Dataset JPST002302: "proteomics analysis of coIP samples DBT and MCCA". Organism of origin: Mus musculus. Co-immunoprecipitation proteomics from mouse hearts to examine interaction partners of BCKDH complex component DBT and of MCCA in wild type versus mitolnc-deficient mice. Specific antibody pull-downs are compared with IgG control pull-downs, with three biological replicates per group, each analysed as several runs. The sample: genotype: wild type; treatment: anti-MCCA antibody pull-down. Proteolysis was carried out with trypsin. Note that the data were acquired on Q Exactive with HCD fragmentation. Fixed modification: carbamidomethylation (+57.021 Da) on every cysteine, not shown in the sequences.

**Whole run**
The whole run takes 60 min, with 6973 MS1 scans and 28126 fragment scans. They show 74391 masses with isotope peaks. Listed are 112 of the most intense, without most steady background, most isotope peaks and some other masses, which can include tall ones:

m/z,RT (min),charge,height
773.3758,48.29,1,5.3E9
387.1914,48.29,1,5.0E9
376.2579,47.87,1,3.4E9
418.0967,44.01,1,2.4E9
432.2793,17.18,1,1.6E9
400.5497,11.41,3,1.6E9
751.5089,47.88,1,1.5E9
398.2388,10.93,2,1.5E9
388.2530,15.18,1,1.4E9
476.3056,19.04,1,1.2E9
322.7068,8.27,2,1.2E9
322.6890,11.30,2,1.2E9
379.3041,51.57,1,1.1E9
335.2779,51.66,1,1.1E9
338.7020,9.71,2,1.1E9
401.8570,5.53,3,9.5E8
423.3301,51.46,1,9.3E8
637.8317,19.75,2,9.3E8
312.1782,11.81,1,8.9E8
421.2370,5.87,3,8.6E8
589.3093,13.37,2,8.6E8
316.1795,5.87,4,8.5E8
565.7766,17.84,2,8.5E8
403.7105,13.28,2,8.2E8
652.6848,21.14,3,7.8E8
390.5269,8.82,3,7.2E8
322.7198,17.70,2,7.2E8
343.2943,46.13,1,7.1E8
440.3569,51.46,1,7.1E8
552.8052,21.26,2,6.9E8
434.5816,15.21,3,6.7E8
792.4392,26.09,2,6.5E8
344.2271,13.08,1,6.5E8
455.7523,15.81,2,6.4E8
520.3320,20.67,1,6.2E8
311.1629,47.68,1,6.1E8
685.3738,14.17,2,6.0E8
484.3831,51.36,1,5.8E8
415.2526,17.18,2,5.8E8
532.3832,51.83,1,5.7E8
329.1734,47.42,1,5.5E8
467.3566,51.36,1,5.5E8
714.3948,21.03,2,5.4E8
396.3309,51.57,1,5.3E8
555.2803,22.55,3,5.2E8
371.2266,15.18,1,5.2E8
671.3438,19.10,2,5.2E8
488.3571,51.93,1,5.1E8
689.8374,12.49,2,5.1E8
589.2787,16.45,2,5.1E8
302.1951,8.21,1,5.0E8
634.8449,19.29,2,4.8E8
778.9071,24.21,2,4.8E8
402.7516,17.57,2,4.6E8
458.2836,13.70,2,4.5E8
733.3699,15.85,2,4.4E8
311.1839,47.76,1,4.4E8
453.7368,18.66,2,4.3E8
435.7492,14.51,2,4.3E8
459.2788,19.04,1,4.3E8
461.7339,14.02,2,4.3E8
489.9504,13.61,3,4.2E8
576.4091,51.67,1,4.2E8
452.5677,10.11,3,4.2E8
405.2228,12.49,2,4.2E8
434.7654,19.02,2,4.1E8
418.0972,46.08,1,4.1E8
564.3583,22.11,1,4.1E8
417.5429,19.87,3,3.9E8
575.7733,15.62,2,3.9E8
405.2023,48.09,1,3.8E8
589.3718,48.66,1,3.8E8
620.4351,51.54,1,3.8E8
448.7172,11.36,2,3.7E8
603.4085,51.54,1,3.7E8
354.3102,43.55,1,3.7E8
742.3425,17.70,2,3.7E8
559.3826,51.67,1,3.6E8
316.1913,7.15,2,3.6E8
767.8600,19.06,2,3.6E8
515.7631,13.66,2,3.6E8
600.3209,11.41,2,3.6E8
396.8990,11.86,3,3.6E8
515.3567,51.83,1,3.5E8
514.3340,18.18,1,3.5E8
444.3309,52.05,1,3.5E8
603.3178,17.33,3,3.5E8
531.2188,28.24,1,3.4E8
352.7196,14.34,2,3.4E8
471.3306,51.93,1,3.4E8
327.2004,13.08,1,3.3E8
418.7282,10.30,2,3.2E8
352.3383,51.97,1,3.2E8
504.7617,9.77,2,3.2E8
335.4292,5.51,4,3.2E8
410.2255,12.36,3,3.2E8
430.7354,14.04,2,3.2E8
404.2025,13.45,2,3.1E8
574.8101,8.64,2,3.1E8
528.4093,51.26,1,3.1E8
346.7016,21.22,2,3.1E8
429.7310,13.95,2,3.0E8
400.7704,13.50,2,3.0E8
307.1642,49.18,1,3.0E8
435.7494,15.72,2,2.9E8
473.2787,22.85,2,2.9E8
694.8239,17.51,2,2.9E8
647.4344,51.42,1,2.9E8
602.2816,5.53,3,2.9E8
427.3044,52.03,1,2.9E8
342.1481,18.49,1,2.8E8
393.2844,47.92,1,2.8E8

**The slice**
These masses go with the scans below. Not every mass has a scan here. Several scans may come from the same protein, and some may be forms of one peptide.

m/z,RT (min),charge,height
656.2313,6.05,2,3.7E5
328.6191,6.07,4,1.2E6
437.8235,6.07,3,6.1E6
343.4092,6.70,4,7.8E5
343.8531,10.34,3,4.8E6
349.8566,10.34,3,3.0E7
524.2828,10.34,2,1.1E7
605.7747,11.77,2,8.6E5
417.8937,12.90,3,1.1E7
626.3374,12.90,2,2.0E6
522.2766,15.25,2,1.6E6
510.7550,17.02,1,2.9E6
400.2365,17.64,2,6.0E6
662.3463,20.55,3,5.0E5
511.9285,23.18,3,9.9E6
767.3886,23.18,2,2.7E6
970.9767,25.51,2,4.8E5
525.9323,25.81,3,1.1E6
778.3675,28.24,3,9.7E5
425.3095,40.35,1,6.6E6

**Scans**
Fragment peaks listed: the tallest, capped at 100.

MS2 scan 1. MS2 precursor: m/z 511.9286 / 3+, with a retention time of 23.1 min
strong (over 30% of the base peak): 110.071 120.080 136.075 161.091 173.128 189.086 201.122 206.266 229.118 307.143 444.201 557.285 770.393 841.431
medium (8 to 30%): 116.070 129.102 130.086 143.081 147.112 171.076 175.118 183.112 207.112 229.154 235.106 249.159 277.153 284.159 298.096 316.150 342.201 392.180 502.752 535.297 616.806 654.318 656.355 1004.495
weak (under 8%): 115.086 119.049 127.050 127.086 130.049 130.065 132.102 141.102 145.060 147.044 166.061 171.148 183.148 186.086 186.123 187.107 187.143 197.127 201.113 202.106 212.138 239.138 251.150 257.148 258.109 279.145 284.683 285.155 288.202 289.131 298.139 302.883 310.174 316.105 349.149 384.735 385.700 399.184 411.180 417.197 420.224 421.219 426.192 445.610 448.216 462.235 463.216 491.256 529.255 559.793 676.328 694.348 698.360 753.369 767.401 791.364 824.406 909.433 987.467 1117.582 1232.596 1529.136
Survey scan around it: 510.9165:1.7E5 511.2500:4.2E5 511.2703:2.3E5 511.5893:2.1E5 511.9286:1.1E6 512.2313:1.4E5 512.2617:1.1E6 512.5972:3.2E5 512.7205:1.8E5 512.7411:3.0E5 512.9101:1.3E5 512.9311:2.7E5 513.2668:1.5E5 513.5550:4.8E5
Peaks accounted for: {"H immonium": 110.071, "y1-H2O": 129.102, "y1-NH3": 130.086, "Y immonium": 136.075, "y1": 147.112, "a2": 161.091, "b2-H2O": 171.076, "internal SL-CO": 173.128, "internal SL-H2O": 183.112, "internal AN": 186.086, "b2": 189.086, "internal SL": 201.122, "internal YA-CO": 207.112, "internal LD": 229.118, "internal YA": 235.106, "internal LY-CO": 249.159, "internal IH": 251.150, "internal LY": 277.153, "y4^2+": 279.145, "b3-H2O": 284.159, "internal ANV": 285.155, "y2-H2O": 289.131, "internal HC": 298.096, "internal SLD-H2O": 298.139, "y2": 307.143, "internal SLD": 316.150, "internal LDL": 342.201, "internal YAN": 349.149, "y6^2+": 385.700, "internal DLY": 392.180, "b4-H2O": 399.184, "internal IHC": 411.180, "b4": 417.197, "y7^2+": 421.219, "y3-H2O": 426.192, "y3": 444.201, "internal YANV": 448.216, "internal LYAN": 462.235, "internal DLYA": 463.216, "y8^2+": 502.752, "y4": 557.285, "y10^2+": 616.806, "y5": 656.355, "y6-NH3": 753.369, "y6": 770.393, "y7-NH3": 824.406, "y7": 841.431, "y8-NH3": 987.467, "y8": 1004.495, "y9": 1117.582, "y10": 1232.596}
Match: TSLDLYANVIHCK (0.99)
From: Isocitrate dehydrogenase [NAD] subunit gamma 1, mitochondrial (Idh3g, P70404)

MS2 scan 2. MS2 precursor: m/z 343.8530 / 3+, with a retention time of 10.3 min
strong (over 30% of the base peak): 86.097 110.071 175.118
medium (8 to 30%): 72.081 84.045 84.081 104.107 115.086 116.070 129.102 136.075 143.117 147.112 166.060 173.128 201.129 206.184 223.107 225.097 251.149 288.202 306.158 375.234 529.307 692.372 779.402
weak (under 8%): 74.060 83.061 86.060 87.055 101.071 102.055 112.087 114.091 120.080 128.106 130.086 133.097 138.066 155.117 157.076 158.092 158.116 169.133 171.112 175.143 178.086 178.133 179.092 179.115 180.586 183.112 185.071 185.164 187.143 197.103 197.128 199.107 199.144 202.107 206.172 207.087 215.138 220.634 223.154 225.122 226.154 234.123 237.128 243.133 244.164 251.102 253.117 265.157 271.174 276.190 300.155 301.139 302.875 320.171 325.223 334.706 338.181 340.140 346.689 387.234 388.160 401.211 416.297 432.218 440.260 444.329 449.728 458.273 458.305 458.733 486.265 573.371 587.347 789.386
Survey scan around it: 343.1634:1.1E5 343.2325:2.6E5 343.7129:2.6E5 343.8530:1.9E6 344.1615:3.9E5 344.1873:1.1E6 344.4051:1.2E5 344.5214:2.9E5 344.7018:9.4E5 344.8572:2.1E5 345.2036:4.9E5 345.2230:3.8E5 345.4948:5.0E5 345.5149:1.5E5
Peaks accounted for: {"L/I immonium": 86.097, "H immonium": 110.071, "R-NH3 immonium": 112.087, "Y immonium": 136.075, "y1-NH3": 158.092, "y1": 175.118, "y3-H2O^2+": 179.115, "internal HS-CO": 197.103, "internal HS-H2O": 207.087, "y4-H2O^2+": 220.634, "internal SY-CO": 223.107, "a2": 223.154, "internal HS": 225.097, "internal SY": 251.102, "b2": 251.149, "y5^2+": 265.157, "y2-NH3": 271.174, "y2": 288.202, "y8^3+": 306.158, "b3-H2O": 320.171, "b3": 338.181, "y6^2+": 346.689, "y3": 375.234, "internal HSY": 388.160, "y4-H2O": 440.260, "y8-H2O^2+": 449.728, "y4": 458.273, "y8^2+": 458.733, "y5": 529.307, "y6": 692.372, "y7": 779.402}
Match: LHSYAT[Dehydrated]SIR (0.80) or LHSYATS[Dehydrated]IR (0.10)
The site of the modification is ambiguous.
From: Isocitrate dehydrogenase [NAD] subunit gamma 1, mitochondrial (Idh3g, P70404)

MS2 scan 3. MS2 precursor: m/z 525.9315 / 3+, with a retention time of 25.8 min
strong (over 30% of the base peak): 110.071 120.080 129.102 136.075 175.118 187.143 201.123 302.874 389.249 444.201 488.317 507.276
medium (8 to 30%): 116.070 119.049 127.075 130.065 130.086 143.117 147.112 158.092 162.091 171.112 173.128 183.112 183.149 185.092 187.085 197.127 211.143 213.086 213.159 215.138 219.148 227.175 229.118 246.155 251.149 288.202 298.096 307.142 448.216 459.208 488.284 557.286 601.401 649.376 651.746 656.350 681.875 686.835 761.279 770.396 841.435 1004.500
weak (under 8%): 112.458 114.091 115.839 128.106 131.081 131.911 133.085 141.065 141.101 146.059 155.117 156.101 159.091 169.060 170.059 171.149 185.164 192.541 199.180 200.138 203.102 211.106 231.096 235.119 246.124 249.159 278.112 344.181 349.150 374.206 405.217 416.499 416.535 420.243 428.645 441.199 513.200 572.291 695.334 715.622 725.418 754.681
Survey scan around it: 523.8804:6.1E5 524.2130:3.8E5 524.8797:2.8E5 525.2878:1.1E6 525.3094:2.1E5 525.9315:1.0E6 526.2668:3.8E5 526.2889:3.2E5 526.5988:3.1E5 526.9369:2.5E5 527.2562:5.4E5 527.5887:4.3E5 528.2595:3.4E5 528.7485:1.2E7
Relative to scan 1, the neutral mass is about 42.01 Da heavier. Shared peaks include that scan's y1, y2, y3, y4, y5, y6, y7 and y8. Moved by the same mass: scan 1's b2 to 231.096, b4 to 459.208.
Peaks accounted for: {"H immonium": 110.071, "a1": 116.070, "y1-H2O": 129.102, "y1-NH3": 130.086, "Y immonium": 136.075, "y1": 147.112, "a2": 203.102, "b2-H2O": 213.086, "b2": 231.096, "y2": 307.142, "b3": 344.181, "internal YAN": 349.150, "b4-H2O": 441.199, "y3": 444.201, "internal YANV": 448.216, "b4": 459.208, "y4": 557.286, "b5": 572.291, "y5": 656.350, "y6": 770.396, "y7": 841.435, "y8": 1004.500}
Match: [Acetyl]-TSLDLYANVIHCK (0.85)
From: Isocitrate dehydrogenase [NAD] subunit gamma 1, mitochondrial (Idh3g, P70404)

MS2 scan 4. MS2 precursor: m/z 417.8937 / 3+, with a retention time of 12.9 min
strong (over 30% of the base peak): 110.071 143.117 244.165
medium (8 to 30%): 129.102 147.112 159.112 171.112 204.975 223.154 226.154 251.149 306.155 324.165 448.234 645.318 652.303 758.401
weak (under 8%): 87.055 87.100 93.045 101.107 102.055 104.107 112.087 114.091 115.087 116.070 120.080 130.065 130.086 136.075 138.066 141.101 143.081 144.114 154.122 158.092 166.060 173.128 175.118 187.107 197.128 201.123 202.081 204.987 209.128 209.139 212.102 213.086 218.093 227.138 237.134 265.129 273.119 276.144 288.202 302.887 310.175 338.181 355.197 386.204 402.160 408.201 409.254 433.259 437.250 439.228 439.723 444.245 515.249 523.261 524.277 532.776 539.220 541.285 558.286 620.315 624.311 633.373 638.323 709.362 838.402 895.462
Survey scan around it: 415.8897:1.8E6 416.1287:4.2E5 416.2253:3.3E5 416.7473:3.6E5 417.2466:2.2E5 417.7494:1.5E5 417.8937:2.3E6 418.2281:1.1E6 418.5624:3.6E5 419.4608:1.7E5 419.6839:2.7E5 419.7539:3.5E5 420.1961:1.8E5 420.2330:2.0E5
Peaks accounted for: {"N immonium": 87.055, "K immonium": 101.107, "E immonium": 102.055, "H immonium": 110.071, "y1-H2O": 129.102, "y1-NH3": 130.086, "a2": 143.117, "y1": 147.112, "b2": 171.112, "internal IS-CO": 173.128, "y3^2+": 187.107, "internal IS": 201.123, "internal SN": 202.081, "internal VH-CO": 209.139, "internal HI-CO": 223.154, "y2-H2O": 226.154, "y2-NH3": 227.138, "internal VH": 237.134, "y2": 244.165, "internal HI": 251.149, "internal SNA": 273.119, "internal SVH-H2O": 306.155, "internal SVH": 324.165, "internal HIS": 338.181, "y3-H2O": 355.197, "internal ISNA": 386.204, "internal SNAE": 402.160, "internal ISVH": 437.250, "y8-H2O^2+": 439.228, "y8-NH3^2+": 439.723, "y4": 444.245, "y8^2+": 448.234, "y10-NH3^2+": 532.776, "y10^2+": 541.285, "y5": 558.286, "y6": 645.318, "y7": 758.401, "y8": 895.462}
Match: GISVHISNAEPK (0.99)
From: TAR DNA-binding protein 43 (Tardbp, Q921F2)

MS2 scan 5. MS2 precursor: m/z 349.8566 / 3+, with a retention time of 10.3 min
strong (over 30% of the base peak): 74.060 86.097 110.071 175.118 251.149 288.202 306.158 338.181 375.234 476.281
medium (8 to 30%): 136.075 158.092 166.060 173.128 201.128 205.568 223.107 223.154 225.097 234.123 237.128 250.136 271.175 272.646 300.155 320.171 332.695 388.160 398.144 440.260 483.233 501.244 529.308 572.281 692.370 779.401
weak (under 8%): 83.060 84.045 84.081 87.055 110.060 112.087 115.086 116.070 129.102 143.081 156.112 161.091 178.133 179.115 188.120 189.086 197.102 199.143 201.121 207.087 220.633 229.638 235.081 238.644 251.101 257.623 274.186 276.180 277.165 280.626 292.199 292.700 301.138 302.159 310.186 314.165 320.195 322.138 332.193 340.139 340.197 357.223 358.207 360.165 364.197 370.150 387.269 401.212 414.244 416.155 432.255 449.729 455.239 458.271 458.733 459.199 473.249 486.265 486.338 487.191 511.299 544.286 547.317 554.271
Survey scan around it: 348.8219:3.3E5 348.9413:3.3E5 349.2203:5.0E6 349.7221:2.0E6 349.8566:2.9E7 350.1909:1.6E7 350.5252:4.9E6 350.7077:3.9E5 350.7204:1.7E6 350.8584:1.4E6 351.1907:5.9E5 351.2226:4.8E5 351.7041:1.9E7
Peaks accounted for: {"T immonium": 74.060, "L/I immonium": 86.097, "H immonium": 110.071, "R-NH3 immonium": 112.087, "Y immonium": 136.075, "y1-NH3": 158.092, "internal TS-CO": 161.091, "internal SI-CO": 173.128, "y1": 175.118, "y3-H2O^2+": 179.115, "y3^2+": 188.120, "internal TS": 189.086, "internal HS-CO": 197.102, "internal SI": 201.121, "internal HS-H2O": 207.087, "internal SY-CO": 223.107, "a2": 223.154, "internal HS": 225.097, "y4-H2O^2+": 229.638, "y4^2+": 238.644, "internal SY": 251.101, "b2": 251.149, "y2-NH3": 271.175, "y2": 288.202, "a3": 310.186, "b3-H2O": 320.171, "internal SYA": 322.138, "b3": 338.181, "y3-H2O": 357.223, "y3-NH3": 358.207, "internal HSY-H2O": 370.150, "y3": 375.234, "internal HSY": 388.160, "y4-H2O": 458.271, "y8-H2O^2+": 458.733, "internal HSYA": 459.199, "a4": 473.249, "y4": 476.281, "b4-H2O": 483.233, "b4": 501.244, "y5-H2O": 529.308, "a5": 544.286, "y5": 547.317, "b5-H2O": 554.271, "b5": 572.281, "y6-H2O": 692.370, "y7-H2O": 779.401}
Match: LHSYATSIR (0.99)
From: Isocitrate dehydrogenase [NAD] subunit gamma 1, mitochondrial (Idh3g, P70404)

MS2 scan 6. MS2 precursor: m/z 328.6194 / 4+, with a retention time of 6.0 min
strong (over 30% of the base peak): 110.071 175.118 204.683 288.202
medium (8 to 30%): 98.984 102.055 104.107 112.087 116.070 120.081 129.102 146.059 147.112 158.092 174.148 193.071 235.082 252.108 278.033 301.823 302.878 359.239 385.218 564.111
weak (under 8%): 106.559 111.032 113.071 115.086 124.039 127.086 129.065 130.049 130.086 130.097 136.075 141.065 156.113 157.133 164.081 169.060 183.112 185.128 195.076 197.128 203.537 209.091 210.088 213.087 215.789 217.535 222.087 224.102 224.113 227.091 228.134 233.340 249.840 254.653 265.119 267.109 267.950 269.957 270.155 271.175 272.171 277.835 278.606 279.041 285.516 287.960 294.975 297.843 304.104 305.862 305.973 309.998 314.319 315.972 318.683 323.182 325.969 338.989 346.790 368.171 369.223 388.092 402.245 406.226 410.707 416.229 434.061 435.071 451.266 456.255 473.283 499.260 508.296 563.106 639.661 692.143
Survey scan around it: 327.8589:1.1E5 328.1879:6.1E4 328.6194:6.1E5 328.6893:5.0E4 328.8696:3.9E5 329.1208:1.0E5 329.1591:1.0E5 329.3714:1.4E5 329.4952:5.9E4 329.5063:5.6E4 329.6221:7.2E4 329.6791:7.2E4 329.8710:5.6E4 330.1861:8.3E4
Peaks accounted for: {"E immonium": 102.055, "H immonium": 110.071, "R-NH3 immonium": 112.087, "y1-NH3": 158.092, "y1": 175.118, "b3^2+": 217.535, "a2": 224.113, "b2-NH3": 235.082, "b2": 252.108, "y2-NH3": 271.175, "y2": 288.202, "y3": 359.239, "b3": 434.061, "y4-NH3": 456.255, "y4": 473.283, "b4": 563.106, "b5": 692.143}
Match: NHEEEM[Oxidation]NALR with an iron(III) ion in place of three protons (+52.911 Da) (unlocalised) (0.90)
From: Keratin, type I cytoskeletal 14 (KRT14, P02533, Homo sapiens) (or a close relative), a common contaminant

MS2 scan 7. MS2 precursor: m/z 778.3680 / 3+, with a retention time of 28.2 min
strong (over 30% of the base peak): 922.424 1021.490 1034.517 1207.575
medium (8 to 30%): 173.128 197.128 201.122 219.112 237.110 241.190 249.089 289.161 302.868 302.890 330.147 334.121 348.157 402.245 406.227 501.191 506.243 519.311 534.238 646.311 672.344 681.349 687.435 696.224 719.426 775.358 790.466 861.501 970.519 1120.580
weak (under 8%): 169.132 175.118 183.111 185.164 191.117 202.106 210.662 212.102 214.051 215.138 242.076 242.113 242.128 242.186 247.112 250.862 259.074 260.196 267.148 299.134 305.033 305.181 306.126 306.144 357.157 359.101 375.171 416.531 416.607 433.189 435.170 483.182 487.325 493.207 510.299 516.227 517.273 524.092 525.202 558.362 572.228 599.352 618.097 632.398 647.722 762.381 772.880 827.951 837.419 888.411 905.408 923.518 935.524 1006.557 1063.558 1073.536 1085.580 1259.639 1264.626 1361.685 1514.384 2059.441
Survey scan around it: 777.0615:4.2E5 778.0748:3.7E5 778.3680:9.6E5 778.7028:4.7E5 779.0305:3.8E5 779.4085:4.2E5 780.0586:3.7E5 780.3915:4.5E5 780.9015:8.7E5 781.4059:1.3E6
Peaks accounted for: {"a2": 191.117, "y2-NH3": 201.122, "b2": 219.112, "internal PGS": 242.113, "internal PGSG": 299.134, "y3": 305.181, "b3": 306.144, "internal CLT-H2O": 357.157, "internal CLT": 375.171, "y4": 406.227, "internal PGSGSD": 501.191, "y5": 519.311, "y6": 632.398, "y15-H2O^2+": 672.344, "y15^2+": 681.349, "y7": 719.426, "y8": 790.466, "y9": 861.501, "y11": 1063.558, "y12": 1120.580, "y14": 1264.626, "y15": 1361.685}
Match: FASYCLTEPGSGSDAASLLTSAK (0.99)
From: Isobutyryl-CoA dehydrogenase, mitochondrial (Acad8, Q9D7B6)

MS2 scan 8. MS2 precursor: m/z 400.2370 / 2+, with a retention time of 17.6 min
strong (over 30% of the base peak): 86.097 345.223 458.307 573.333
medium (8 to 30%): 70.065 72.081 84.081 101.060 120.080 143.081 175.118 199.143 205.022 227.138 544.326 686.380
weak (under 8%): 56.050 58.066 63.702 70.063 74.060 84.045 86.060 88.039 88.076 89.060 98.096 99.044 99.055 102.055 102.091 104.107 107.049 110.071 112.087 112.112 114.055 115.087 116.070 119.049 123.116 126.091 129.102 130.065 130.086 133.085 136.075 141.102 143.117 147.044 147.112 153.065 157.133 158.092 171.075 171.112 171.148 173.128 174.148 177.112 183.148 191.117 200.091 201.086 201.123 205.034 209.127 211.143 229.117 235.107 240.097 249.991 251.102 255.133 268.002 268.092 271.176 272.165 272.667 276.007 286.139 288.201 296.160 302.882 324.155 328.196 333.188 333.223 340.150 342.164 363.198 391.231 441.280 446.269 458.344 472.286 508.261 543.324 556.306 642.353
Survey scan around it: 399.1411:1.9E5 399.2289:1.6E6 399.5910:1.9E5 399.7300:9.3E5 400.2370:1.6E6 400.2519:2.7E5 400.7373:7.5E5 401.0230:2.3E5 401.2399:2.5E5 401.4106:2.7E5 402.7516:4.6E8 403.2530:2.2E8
Peaks accounted for: {"a1": 86.060, "L/I immonium": 86.097, "D immonium": 88.039, "R-NH3 immonium": 112.087, "b1": 114.055, "internal LG-CO": 143.117, "y1-NH3": 158.092, "internal LG": 171.112, "y1": 175.118, "a2": 199.143, "internal LD-CO": 201.123, "b2-H2O": 209.127, "b2": 227.138, "internal LD": 229.117, "b3-H2O": 324.155, "y3-NH3": 328.196, "b3": 342.164, "y3": 345.223, "prec-H2O^2+": 391.231, "y4-NH3": 441.280, "y4": 458.307, "y5-NH3": 556.306, "y5": 573.333}
Match: [Acetyl]-ALDLLGR (0.75) or [Acetyl]-ALDLGLR (0.10)
Two adjacent residues could be the other way round.
From: Regulatory-associated protein of mTOR (Rptor, Q8K4Q0) (or a close relative), if the peptide is right

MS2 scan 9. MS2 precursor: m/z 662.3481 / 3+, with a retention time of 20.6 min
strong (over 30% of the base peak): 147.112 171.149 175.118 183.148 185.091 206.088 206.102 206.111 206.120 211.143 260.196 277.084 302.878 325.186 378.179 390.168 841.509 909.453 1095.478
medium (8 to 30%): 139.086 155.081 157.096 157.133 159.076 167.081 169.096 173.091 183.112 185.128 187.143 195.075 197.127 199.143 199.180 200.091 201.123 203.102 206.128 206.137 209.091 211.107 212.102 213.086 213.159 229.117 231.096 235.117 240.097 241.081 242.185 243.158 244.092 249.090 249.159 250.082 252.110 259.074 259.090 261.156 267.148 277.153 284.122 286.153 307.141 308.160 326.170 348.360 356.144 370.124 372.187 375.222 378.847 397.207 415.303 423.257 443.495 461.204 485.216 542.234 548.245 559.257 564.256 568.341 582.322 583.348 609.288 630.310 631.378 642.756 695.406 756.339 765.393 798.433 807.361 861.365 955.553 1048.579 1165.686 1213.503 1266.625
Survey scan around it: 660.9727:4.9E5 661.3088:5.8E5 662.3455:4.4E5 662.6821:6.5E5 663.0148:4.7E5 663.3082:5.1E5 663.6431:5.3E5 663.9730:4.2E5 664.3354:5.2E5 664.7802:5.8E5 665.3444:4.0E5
Peaks accounted for: {"y1": 147.112, "b2-CH4SO": 213.086, "y2-H2O": 242.185, "a2": 249.090, "b2-H2O": 259.074, "y2": 260.196, "b2": 277.084, "internal PLN": 325.186, "b3-CH4SO": 326.170, "internal EEP": 356.144, "internal KQD": 372.187, "y3": 375.222, "b3": 390.168, "b4-CH4SO": 397.207, "b4": 461.204, "internal PIKQD": 582.322, "y10^2+": 583.348, "y5": 631.378, "internal PIKQDI": 695.406, "b7-CH4SO": 756.339, "y14^2+": 798.433, "y7": 841.509, "y8": 955.553, "y10": 1165.686}
Match: M[Oxidation]EIATEEPLNPIKQDIK (0.99)
From: Inorganic pyrophosphatase 2, mitochondrial (Ppa2, Q91VM9)

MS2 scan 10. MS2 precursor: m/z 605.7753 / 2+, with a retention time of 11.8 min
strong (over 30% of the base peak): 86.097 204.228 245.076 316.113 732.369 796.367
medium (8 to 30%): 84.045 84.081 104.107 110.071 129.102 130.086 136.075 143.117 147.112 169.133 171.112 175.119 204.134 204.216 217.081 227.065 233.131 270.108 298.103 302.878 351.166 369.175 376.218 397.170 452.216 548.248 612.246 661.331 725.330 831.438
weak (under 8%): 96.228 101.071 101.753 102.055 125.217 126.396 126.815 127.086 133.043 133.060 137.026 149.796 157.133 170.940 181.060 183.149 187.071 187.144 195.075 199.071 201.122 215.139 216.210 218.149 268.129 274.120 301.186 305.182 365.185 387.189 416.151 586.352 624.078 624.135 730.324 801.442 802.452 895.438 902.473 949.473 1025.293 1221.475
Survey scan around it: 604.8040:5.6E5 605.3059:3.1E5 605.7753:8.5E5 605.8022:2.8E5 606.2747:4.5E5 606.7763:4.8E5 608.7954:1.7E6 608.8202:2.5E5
Peaks accounted for: {"E-H2O immonium": 84.045, "K-NH3 immonium": 84.081, "L/I immonium": 86.097, "a1": 102.055, "y1-H2O": 129.102, "y1-NH3": 130.086, "C(cam) immonium": 133.043, "y1": 147.112, "y2-NH3": 201.122, "a2": 217.081, "y2": 218.149, "b2-H2O": 227.065, "b2": 245.076, "b3-H2O": 298.103, "y3-CH4SO": 301.186, "b3": 316.113, "y3": 365.185, "b4-H2O": 397.170, "y4": 452.216, "y5-CH4SO": 548.248, "y5": 612.246, "y6-CH4SO": 661.331, "y6": 725.330, "y7-CH4SO": 732.369, "y7": 796.367, "y8-CH4SO": 831.438, "y8": 895.438, "y9-CH4SO": 902.473}
Match: EDAVALCSM[Oxidation]AK (0.99)
From: Isobutyryl-CoA dehydrogenase, mitochondrial (Acad8, Q9D7B6)

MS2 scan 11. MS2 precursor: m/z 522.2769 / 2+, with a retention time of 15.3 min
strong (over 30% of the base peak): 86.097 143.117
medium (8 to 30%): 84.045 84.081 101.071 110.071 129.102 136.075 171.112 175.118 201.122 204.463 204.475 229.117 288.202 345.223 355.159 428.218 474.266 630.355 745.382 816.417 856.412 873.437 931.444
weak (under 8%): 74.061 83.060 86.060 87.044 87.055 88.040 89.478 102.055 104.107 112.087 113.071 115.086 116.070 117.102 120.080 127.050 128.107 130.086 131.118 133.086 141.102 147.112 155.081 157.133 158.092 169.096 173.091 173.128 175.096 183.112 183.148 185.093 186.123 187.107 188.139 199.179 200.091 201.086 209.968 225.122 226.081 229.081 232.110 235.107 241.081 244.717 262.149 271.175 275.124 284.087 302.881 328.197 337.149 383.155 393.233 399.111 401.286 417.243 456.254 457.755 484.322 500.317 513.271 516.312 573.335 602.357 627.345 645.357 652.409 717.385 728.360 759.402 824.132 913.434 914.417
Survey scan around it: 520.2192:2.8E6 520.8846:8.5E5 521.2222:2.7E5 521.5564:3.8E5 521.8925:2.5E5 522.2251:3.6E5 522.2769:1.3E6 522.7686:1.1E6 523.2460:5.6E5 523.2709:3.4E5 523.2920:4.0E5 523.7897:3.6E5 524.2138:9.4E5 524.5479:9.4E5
Peaks accounted for: {"Q-NH3 immonium": 84.045, "L/I immonium": 86.097, "N immonium": 87.055, "D immonium": 88.040, "Q immonium": 101.071, "R-NH3 immonium": 112.087, "y1-NH3": 158.092, "y1": 175.118, "a2": 201.122, "b2": 229.117, "y2-NH3": 271.175, "y2": 288.202, "b4-NH3": 383.155, "y3": 401.286, "prec-H2O^2+": 513.271, "y4": 516.312, "y5-NH3": 627.345, "y8-NH3": 913.434}
Match: LDGNQDLIR (0.75)
From: Isocitrate dehydrogenase [NADP], mitochondrial (Idh2, P54071), if the peptide is right

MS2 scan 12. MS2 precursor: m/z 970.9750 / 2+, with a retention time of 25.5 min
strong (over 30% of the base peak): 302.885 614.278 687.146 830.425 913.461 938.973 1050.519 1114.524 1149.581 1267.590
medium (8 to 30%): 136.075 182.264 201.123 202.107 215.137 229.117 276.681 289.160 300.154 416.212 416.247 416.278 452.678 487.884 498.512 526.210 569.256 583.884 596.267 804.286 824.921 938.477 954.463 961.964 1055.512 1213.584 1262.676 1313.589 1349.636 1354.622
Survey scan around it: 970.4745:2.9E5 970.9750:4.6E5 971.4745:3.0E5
Peaks accounted for: {"a2": 201.123, "b2": 229.117, "y3": 289.160, "b3": 300.154, "b5-NH3": 526.210, "b6-H2O": 596.267, "b6": 614.278, "y8": 830.425, "y9-CH4SO": 913.461, "prec-CH4SO^2+": 938.477, "prec-CH4SO^2+ iso1": 938.973, "prec-NH3^2+": 961.964, "y10-CH4SO": 1050.519, "y10": 1114.524, "y11-CH4SO": 1149.581, "y11": 1213.584, "y12-CH4SO": 1262.676}
Match: LDAENAIVHM[Oxidation]GGQWLGGR picked at isotope +1 (0.90)
From: Nucleolysin TIAR (Tial1, P70318)

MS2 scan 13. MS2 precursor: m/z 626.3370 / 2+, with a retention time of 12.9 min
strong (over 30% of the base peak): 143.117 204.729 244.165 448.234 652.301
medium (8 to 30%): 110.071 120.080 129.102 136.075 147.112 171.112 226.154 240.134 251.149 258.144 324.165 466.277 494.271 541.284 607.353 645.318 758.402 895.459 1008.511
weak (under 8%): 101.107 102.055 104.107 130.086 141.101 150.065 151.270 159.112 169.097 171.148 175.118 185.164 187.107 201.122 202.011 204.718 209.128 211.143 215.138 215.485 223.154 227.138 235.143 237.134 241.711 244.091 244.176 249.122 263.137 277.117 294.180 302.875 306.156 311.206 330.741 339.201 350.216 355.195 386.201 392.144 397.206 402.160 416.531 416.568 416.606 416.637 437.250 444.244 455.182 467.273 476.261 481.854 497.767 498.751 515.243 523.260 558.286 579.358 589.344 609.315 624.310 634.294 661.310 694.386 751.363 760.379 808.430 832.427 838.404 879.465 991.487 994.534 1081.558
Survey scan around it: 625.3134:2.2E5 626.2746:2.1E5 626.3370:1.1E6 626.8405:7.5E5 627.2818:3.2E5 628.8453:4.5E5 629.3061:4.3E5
Same neutral mass as scan 4, in a different charge state and at about the same time. Recurring here: that scan's y2, y4, y5, y6, y7, y8, y8^2+ and y10^2+.
Peaks accounted for: {"K immonium": 101.107, "E immonium": 102.055, "H immonium": 110.071, "y1-H2O": 129.102, "y1-NH3": 130.086, "a2": 143.117, "y1": 147.112, "internal SV-CO": 159.112, "internal SV-H2O": 169.097, "b2": 171.112, "internal SV": 187.107, "internal IS": 201.122, "internal HI-CO": 223.154, "y2-H2O": 226.154, "y2-NH3": 227.138, "internal VH": 237.134, "b3-H2O": 240.134, "y2": 244.165, "internal HI": 251.149, "b3": 258.144, "internal SVH-H2O": 306.156, "internal SVH": 324.165, "b4-H2O": 339.201, "internal VHI": 350.216, "y3-H2O": 355.195, "internal ISNA": 386.201, "internal SNAE": 402.160, "internal ISVH": 437.250, "y4": 444.244, "y8^2+": 448.234, "a5": 466.277, "b5-H2O": 476.261, "b5": 494.271, "y9^2+": 497.767, "y10^2+": 541.284, "y5": 558.286, "a6": 579.358, "b6-H2O": 589.344, "b6": 607.353, "y6": 645.318, "b7": 694.386, "y7": 758.402, "b8": 808.430, "b9": 879.465, "y8": 895.459, "b10-NH3": 991.487, "y9": 994.534, "b10": 1008.511, "y10": 1081.558}
Match: GISVHISNAEPK (0.99)
From: TAR DNA-binding protein 43 (Tardbp, Q921F2)

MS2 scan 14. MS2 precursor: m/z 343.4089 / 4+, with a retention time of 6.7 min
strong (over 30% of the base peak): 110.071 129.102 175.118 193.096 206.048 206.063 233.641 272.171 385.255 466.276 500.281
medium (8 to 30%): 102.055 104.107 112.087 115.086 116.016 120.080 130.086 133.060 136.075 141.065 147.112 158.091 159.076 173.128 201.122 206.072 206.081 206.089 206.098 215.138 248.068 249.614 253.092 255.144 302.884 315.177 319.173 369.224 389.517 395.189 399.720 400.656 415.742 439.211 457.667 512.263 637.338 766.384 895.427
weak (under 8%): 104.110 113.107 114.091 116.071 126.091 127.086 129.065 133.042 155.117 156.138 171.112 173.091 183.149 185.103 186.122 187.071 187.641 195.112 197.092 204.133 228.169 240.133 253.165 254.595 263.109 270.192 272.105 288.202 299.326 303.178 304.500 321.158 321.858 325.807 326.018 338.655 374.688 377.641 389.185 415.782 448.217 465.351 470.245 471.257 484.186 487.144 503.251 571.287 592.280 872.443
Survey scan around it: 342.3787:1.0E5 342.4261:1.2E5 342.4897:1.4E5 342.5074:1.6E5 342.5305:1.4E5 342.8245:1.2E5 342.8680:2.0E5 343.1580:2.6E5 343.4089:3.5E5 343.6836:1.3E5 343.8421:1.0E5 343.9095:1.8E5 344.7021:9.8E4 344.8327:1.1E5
Peaks accounted for: {"E immonium": 102.055, "H immonium": 110.071, "R-NH3 immonium": 112.087, "C(cam) immonium": 133.042, "y1-NH3": 158.091, "a2": 159.076, "y1": 175.118, "b2": 187.071, "y2-NH3": 255.144, "y2": 272.171, "y5^2+": 319.173, "prec-H2O^4+": 338.655, "y6-H2O^2+": 374.688, "y3": 385.255, "y9^3+": 395.189, "y7-H2O^2+": 439.211, "y7^2+": 448.217, "b8-H2O^2+": 484.186, "y4": 500.281, "y8^2+": 512.263, "y9^2+": 592.280, "y5": 637.338, "y6": 766.384, "y7": 895.427}
Match: ADCKEEHDIPR picked at isotope +1 (0.99)
From: Inorganic pyrophosphatase 2, mitochondrial (Ppa2, Q91VM9)

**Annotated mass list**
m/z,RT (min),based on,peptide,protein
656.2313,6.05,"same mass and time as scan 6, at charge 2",NHEEEM[Oxidation]NALR with an iron(III) ion in place of three protons (+52.911 Da) (unlocalised),"KRT14 of Homo sapiens (or a close relative), a contaminant"
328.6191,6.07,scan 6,NHEEEM[Oxidation]NALR with an iron(III) ion in place of three protons (+52.911 Da) (unlocalised),"KRT14 of Homo sapiens (or a close relative), a contaminant"
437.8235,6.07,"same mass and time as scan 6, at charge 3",NHEEEM[Oxidation]NALR with an iron(III) ion in place of three protons (+52.911 Da); the site is not settled,"KRT14 of Homo sapiens (or a close relative), a contaminant"
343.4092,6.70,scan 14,ADCKEEHDIPR picked at isotope +1,Ppa2
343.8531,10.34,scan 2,LHSYAT[Dehydrated]SIR (site uncertain),Idh3g
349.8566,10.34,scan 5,LHSYATSIR,Idh3g
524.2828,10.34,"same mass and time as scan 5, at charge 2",LHSYATSIR,Idh3g
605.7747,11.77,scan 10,EDAVALCSM[Oxidation]AK,Acad8
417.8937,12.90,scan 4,GISVHISNAEPK,Tardbp
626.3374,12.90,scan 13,GISVHISNAEPK,Tardbp
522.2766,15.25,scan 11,LDGNQDLIR (uncertain),"Idh2, if the peptide is right"
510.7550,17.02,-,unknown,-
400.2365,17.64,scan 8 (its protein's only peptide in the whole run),[Acetyl]-ALDLLGR (uncertain),"Rptor (or a close relative), if the peptide is right (rests on one peptide)"
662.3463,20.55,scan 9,M[Oxidation]EIATEEPLNPIKQDIK,Ppa2
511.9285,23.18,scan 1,TSLDLYANVIHCK,Idh3g
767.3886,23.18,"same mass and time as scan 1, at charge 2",TSLDLYANVIHCK,Idh3g
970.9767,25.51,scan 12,LDAENAIVHM[Oxidation]GGQWLGGR picked at isotope +1,Tial1
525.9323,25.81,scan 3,[Acetyl]-TSLDLYANVIHCK,Idh3g
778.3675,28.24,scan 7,FASYCLTEPGSGSDAASLLTSAK,Acad8
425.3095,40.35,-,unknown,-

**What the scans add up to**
- Scans 1, 2, 3 and 5: 2 peptides of Isocitrate dehydrogenase [NAD] subunit gamma 1, mitochondrial (Idh3g, P70404). These scans cover residues 137-149 and 341-349 of its 393 residues.
- Scans 7 and 10: 2 peptides of Isobutyryl-CoA dehydrogenase, mitochondrial (Acad8, Q9D7B6). These scans cover residues 153-175 and 343-353 of its 413 residues.
- Scans 9 and 14: 2 peptides of Inorganic pyrophosphatase 2, mitochondrial (Ppa2, Q91VM9). These scans cover residues 65-75 and 101-117 of its 330 residues.